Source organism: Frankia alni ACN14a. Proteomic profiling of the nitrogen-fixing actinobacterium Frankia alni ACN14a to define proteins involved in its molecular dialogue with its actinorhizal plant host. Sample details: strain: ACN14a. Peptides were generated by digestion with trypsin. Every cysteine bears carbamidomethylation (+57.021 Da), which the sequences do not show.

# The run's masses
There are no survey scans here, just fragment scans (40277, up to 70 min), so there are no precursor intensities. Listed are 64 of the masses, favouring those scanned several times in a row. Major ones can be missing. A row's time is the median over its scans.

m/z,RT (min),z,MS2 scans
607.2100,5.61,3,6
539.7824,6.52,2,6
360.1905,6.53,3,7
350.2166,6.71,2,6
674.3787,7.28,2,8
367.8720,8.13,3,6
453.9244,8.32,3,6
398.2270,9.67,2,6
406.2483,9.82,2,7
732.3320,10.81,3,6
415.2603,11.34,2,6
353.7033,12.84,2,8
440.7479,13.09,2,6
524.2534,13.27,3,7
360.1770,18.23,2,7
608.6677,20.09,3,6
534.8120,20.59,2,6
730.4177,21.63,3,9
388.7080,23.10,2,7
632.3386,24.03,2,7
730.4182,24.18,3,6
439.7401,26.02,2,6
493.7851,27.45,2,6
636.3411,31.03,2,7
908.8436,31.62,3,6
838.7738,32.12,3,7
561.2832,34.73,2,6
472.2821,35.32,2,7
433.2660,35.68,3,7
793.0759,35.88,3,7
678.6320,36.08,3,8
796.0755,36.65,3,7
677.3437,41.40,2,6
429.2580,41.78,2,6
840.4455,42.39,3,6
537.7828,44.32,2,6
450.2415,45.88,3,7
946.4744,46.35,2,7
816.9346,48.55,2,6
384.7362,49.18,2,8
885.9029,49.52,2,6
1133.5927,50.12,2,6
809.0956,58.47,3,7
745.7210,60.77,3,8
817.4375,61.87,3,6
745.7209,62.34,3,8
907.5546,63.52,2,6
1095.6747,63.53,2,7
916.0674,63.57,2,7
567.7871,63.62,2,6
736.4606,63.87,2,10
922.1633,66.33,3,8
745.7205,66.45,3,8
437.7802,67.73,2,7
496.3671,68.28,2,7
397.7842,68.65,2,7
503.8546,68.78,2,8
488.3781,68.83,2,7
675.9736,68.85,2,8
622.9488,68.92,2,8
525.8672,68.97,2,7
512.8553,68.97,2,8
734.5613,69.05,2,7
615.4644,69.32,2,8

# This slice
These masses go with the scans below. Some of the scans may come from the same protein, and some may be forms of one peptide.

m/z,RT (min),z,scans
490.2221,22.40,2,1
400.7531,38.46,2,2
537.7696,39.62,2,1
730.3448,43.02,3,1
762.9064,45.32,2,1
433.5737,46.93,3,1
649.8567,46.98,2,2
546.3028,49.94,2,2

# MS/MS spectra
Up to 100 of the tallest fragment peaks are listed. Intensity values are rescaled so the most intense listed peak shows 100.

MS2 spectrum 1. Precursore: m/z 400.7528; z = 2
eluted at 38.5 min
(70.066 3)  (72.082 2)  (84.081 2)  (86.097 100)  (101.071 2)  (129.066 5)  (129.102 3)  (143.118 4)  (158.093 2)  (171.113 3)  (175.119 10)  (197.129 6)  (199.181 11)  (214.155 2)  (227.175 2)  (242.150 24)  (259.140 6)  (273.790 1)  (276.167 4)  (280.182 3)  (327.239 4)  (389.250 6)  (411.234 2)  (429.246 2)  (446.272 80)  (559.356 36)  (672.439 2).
Best candidate: AGLIGLTR (confident, 99%)
Labelled peaks: y1 at 175.119, y2 at 276.167, y3 at 389.250, y4 at 446.272, y5 at 559.356, y5++ at 280.182, y6 at 672.439, b2 at 129.066, b3 at 242.150, y1-NH3 at 158.093, y2-NH3 at 259.140, y4-NH3 at 429.246, a2 at 101.071, a3 at 214.155, int. GL-CO at 143.118, int. GL at 171.113, int. LI-CO at 199.181, int. LI at 227.175, immonium L/I at 86.097

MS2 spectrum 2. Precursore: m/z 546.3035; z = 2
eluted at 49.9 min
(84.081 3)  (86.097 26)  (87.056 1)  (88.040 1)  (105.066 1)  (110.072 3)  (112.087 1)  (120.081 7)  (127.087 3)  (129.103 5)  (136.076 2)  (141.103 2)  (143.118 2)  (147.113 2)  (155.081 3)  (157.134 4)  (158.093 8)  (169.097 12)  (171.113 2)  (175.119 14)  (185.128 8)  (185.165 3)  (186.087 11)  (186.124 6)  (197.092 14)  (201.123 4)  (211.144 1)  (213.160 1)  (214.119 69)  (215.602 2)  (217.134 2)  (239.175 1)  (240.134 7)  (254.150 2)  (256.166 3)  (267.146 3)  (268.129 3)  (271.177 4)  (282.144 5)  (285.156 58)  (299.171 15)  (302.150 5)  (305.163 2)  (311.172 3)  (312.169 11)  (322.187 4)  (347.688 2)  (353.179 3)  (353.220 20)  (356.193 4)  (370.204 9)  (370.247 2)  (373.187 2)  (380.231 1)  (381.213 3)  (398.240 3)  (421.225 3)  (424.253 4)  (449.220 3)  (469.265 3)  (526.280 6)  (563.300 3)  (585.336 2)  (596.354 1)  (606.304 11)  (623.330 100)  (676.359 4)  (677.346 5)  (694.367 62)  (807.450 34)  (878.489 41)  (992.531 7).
Best candidate: VNALAPGFFR (confident, 99%)
Labelled peaks: y1 at 175.119, y2 at 322.187, y4 at 526.280, y5 at 623.330, y5++ at 312.169, y6 at 694.367, y6++ at 347.688, y7 at 807.450, y8 at 878.489, y9 at 992.531, b2 at 214.119, b3 at 285.156, b4 at 398.240, y1-NH3 at 158.093, y2-NH3 at 305.163, y5-NH3 at 606.304, y6-NH3 at 677.346, b2-NH3 at 197.092, b3-H2O at 267.146, b3-NH3 at 268.129, b4-H2O at 380.231, b4-NH3 at 381.213, a2 at 186.124, a4 at 370.247, int. PG-CO at 127.087, int. AP-CO at 141.103, int. PG at 155.081, int. AL-CO at 157.134, int. AP at 169.097, int. AL at 185.128, int. NA at 186.087, int. ALA at 256.166, int. NAL at 299.171, int. PGF at 302.150, int. ALAP at 353.220, int. APGF at 373.187, int. PGFF at 449.220, immonium L/I at 86.097, immonium N at 87.056, immonium R-NH3 at 112.087, immonium F at 120.081

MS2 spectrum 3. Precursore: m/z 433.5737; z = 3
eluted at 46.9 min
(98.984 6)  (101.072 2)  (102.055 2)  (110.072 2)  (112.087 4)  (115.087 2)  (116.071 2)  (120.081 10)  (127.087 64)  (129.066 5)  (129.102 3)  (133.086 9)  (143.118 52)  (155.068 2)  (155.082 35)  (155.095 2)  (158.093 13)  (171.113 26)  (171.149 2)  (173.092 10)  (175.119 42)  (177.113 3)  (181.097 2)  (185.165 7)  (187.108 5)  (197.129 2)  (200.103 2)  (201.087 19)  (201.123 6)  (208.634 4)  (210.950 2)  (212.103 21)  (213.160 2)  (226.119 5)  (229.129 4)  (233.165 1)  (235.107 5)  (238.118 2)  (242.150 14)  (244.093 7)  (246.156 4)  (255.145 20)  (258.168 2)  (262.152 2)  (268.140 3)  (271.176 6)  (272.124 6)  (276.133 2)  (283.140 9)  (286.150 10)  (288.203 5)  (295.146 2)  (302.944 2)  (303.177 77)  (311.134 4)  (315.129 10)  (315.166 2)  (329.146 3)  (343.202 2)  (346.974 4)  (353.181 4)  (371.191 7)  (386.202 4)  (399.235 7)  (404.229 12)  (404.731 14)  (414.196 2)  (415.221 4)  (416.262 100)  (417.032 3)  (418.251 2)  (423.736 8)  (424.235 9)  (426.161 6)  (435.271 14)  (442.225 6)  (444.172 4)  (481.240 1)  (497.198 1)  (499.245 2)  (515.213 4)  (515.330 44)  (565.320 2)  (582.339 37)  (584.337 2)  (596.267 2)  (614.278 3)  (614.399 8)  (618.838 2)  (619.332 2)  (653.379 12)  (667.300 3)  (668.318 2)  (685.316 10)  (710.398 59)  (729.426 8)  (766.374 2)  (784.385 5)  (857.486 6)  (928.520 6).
Best candidate: GLAEAGADVVLGAR (confident, 99%)
Labelled peaks: y1 at 175.119, y2 at 246.156, y3 at 303.177, y4 at 416.262, y4++ at 208.634, y5 at 515.330, y5++ at 258.168, y6 at 614.399, y7 at 729.426, y9 at 857.486, y10 at 928.520, b2 at 171.113, b3 at 242.150, b4 at 371.191, b8 at 685.316, b9 at 784.385, y1-NH3 at 158.093, y2-NH3 at 229.129, y3-NH3 at 286.150, y4-NH3 at 399.235, b4-H2O at 353.181, b6-H2O at 481.240, b8-H2O at 667.300, b9-H2O at 766.374, a2 at 143.118, int. AG-CO at 101.072, int. AG at 129.066, int. AE-CO at 173.092, int. VL-CO at 185.165, int. AGA at 200.103, int. AE at 201.087, int. VL at 213.160, int. GAD at 244.093, int. AEA at 272.124, int. AGAD at 315.129, int. AEAG at 329.146, immonium E at 102.055, immonium R-NH3 at 112.087
Likely interfering peptide: GPGAFFLR [z=2] - b2 at 155.082, b3 at 212.103, b4 at 283.140, y2 at 288.203, y3 at 435.271, y4 at 582.339, y5 at 653.379, y6 at 710.398

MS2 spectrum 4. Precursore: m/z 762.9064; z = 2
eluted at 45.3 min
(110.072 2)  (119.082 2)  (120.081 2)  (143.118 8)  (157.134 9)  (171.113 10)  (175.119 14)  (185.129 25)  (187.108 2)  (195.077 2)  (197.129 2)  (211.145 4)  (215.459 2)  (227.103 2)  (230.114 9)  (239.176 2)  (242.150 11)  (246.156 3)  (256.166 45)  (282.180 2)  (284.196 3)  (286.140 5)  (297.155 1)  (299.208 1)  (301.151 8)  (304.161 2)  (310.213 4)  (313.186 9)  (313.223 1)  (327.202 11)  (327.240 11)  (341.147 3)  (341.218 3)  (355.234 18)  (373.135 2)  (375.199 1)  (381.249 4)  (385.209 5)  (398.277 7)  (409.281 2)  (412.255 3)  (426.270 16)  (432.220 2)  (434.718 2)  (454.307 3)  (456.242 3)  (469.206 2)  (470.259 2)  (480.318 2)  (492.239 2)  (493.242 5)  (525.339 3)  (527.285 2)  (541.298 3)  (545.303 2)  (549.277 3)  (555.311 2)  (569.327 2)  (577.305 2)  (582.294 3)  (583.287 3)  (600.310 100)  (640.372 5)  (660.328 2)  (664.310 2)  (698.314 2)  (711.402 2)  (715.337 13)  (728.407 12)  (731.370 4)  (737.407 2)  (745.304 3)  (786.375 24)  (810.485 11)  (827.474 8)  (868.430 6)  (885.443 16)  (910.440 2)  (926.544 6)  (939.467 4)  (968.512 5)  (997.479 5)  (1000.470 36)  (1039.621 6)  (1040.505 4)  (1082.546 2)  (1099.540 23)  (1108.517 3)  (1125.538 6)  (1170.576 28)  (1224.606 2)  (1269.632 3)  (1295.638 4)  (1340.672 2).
Best candidate: ALAVAVDVADPAGAER (confident, 99%)
Labelled peaks: y1 at 175.119, y2 at 304.161, y3 at 375.199, y4 at 432.220, y6 at 600.310, y7 at 715.337, y8 at 786.375, y9 at 885.443, y10 at 1000.470, y11 at 1099.540, y12 at 1170.576, y13 at 1269.632, y14 at 1340.672, b2 at 185.129, b3 at 256.166, b4 at 355.234, b5 at 426.270, b6 at 525.339, b7 at 640.372, y6-H2O at 582.294, y6-NH3 at 583.287, y7-NH3 at 698.314, a2 at 157.134, a4 at 327.240, a5 at 398.277, int. AV-CO at 143.118, int. AV at 171.113, int. AVA at 242.150, int. LAV at 284.196, int. AVD at 286.140, int. PAGA at 297.155, int. DPAG at 341.147, int. AVAV at 341.218, int. VAVD at 385.209

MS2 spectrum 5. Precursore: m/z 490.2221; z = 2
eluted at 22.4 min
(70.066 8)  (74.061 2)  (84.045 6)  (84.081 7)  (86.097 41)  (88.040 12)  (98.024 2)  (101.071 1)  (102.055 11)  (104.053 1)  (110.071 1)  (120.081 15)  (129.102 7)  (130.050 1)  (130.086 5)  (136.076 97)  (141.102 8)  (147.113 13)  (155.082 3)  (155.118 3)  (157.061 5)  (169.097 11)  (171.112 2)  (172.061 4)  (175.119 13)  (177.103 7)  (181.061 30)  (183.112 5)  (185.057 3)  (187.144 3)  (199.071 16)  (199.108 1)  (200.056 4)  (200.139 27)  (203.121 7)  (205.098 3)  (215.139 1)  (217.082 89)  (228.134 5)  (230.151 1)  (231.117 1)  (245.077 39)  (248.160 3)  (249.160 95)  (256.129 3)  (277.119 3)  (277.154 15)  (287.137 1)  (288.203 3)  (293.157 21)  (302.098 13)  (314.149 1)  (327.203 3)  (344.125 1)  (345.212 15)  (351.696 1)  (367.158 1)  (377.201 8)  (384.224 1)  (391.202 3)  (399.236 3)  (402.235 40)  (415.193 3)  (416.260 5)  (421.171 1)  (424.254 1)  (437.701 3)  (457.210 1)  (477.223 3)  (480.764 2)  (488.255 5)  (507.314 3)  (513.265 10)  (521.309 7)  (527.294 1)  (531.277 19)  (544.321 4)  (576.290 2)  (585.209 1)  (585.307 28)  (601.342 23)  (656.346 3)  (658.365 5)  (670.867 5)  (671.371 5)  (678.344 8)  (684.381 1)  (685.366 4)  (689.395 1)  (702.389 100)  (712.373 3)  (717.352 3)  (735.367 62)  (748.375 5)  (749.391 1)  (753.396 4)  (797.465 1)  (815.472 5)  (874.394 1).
Best candidate: unknown
A peptide near this m/z would explain some peaks: YITGQQIR [z=2] - y1 at 175.119, b2 at 277.154, y2 at 288.203, y3 at 416.260, y4 at 544.321, y5 at 601.342, y6 at 702.389, y7 at 815.472

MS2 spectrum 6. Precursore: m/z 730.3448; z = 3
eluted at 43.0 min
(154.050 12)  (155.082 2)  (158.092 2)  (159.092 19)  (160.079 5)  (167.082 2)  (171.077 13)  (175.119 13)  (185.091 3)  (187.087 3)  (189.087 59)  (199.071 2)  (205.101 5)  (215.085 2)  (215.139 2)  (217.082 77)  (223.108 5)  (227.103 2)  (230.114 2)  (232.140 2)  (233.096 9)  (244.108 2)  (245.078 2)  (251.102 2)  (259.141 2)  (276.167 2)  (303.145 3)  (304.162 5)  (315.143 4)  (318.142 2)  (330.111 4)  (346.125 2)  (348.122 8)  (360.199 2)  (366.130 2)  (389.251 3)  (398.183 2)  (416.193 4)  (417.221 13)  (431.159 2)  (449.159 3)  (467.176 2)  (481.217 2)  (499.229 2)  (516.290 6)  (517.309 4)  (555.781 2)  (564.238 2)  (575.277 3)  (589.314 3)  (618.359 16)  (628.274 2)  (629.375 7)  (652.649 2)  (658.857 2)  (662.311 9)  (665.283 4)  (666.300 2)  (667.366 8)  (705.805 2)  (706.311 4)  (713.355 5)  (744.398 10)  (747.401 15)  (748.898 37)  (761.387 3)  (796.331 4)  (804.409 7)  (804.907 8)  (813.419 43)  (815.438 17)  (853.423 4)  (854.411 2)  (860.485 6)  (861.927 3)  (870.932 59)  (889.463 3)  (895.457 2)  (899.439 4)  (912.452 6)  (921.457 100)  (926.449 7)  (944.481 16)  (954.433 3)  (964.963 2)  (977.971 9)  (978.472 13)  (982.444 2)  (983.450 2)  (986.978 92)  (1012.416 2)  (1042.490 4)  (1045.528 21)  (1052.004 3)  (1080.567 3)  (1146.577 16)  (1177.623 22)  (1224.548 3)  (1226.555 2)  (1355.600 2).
Best candidate: SEMTDEYRPGYIETQLTR (confident, 99%)
Labelled peaks: y1 at 175.119, y2 at 276.167, y3 at 389.251, y4 at 517.309, y5 at 618.359, y6 at 747.401, y7 at 860.485, y9 at 1080.567, y10 at 1177.623, y10++ at 589.314, y11++ at 667.366, y12++ at 748.898, y13++ at 813.419, y14++ at 870.932, y15++ at 921.457, y16++ at 986.978, b2 at 217.082, b3 at 348.122, y1-NH3 at 158.092, y2-NH3 at 259.141, y11-NH3++ at 658.857, y13-H2O++ at 804.409, y13-NH3++ at 804.907, y14-H2O++ at 861.927, y15-H2O++ at 912.452, y16-H2O++ at 977.971, y16-NH3++ at 978.472, y17-H2O++ at 1042.490, b2-H2O at 199.071, b3-H2O at 330.111, b4-H2O at 431.159, a2 at 189.087, int. PG at 155.082, int. MT-CO at 205.101, int. MT-H2O at 215.085, int. LT at 215.139, int. TQ at 230.114, int. MT at 233.096, int. DE at 245.078, int. TDE at 346.125, int. DEYR at 564.238

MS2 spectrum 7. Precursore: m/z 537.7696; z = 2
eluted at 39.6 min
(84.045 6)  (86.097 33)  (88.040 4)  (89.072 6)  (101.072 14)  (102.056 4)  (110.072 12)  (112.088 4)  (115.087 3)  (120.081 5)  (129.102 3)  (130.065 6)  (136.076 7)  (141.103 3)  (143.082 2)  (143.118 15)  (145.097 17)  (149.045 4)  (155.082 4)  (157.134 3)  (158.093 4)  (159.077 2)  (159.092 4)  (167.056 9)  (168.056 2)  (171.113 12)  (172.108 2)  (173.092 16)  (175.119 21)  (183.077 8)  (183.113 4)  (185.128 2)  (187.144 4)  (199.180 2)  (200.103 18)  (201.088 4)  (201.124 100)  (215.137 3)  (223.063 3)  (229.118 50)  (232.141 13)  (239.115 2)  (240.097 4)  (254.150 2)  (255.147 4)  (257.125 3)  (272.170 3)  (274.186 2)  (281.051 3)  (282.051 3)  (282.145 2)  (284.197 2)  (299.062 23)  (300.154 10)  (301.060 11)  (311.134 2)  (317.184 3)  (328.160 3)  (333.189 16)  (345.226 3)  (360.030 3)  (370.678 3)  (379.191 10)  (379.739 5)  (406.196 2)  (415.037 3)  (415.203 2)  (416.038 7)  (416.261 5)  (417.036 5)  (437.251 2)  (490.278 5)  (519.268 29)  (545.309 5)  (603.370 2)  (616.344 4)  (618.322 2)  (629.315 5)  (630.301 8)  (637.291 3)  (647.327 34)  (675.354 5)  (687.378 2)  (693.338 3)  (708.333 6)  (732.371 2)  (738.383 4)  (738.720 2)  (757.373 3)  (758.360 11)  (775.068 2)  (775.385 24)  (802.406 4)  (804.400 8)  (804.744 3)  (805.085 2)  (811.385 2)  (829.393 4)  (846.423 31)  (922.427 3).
Best candidate: DLAQQWTGR (confident, 99%)
Labelled peaks: y1 at 175.119, y2 at 232.141, y3 at 333.189, y4 at 519.268, y5 at 647.327, y6 at 775.385, y7 at 846.423, b2 at 229.118, b3 at 300.154, y1-NH3 at 158.093, y5-H2O at 629.315, y5-NH3 at 630.301, y6-H2O at 757.373, y6-NH3 at 758.360, y6-H2O++ at 379.191, y7-NH3 at 829.393, y7-NH3++ at 415.203, b3-H2O at 282.145, a1 at 88.040, a2 at 201.124, int. LA-CO at 157.134, int. TG at 159.077, int. AQ-CO at 172.108, int. LA at 185.128, int. AQ at 200.103, int. QQ at 257.125, int. AQQ at 328.160, immonium Q-NH3 at 84.045, immonium L/I at 86.097, immonium Q at 101.072, immonium R-NH3 at 112.088, immonium W at 159.092

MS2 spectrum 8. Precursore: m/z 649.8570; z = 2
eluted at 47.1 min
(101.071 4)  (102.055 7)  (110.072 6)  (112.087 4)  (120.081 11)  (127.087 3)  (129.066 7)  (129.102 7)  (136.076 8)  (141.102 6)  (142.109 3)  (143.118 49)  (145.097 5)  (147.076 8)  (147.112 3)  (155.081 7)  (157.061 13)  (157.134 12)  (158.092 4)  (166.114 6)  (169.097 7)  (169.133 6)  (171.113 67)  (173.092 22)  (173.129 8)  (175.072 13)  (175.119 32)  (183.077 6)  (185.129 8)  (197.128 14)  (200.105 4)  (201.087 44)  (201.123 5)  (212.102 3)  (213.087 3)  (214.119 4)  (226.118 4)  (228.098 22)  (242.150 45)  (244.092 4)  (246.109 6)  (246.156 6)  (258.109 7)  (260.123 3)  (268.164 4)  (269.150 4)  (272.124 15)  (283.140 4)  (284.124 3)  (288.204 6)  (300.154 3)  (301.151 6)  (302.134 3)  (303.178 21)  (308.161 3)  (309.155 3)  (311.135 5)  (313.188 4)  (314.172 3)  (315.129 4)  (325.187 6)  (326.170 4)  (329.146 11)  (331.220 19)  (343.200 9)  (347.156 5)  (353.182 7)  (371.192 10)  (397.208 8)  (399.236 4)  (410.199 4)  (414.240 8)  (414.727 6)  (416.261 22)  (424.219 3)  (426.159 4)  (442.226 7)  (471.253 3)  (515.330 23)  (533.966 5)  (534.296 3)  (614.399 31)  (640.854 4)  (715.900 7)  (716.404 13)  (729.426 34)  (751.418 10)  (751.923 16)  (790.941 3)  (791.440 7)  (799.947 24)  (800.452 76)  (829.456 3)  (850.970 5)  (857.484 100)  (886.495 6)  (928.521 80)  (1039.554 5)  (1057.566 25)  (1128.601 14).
The same neutral mass as scan 3, in a different charge state and at about the same time. The peaks in common include that scan's y2, y3, y4, y5, y6, y7, y9 and y10.
Best candidate: GLAEAGADVVLGAR (confident, 99%)
Labelled peaks: y1 at 175.119, y2 at 246.156, y3 at 303.178, y4 at 416.261, y5 at 515.330, y6 at 614.399, y7 at 729.426, y9 at 857.484, y10 at 928.521, y11 at 1057.566, y12 at 1128.601, b2 at 171.113, b3 at 242.150, b4 at 371.192, b5 at 442.226, y1-NH3 at 158.092, y4-NH3 at 399.236, y11-H2O at 1039.554, b4-H2O at 353.182, b5-H2O at 424.219, a2 at 143.118, a4 at 343.200, precursor-H2O++ at 640.854, int. AG-CO at 101.071, int. AG at 129.066, int. LA-CO at 157.134, int. AE-CO at 173.092, int. AE-H2O at 183.077, int. LA at 185.129, int. AGA at 200.105, int. AE at 201.087, int. GAD at 244.092, int. EAG at 258.109, int. AEA at 272.124, int. LAE at 314.172, int. AGAD at 315.129, int. AEAG at 329.146, immonium E at 102.055, immonium R-NH3 at 112.087

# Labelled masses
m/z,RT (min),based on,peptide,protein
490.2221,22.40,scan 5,no label,-
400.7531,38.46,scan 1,AGLIGLTR,Dehydrogenase (Q0RSM7)
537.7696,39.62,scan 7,DLAQQWTGR,Dehydrogenase (Q0RSM7)
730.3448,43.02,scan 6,SEMTDEYRPGYIETQLTR,Dehydrogenase (Q0RSM7)
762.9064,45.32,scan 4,ALAVAVDVADPAGAER,Dehydrogenase (Q0RSM7)
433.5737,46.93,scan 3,GLAEAGADVVLGAR,Dehydrogenase (Q0RSM7)
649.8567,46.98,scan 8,GLAEAGADVVLGAR,Dehydrogenase (Q0RSM7)
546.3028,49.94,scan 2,VNALAPGFFR,Dehydrogenase (Q0RSM7)

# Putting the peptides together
- Scans 1, 2, 3, 4, 6, 7 and 8: 6 peptides of Dehydrogenase (FRAAL0762, Q0RSM7). These scans cover residues 93-106, 125-140, 227-243 and 248-275 of its 316 residues.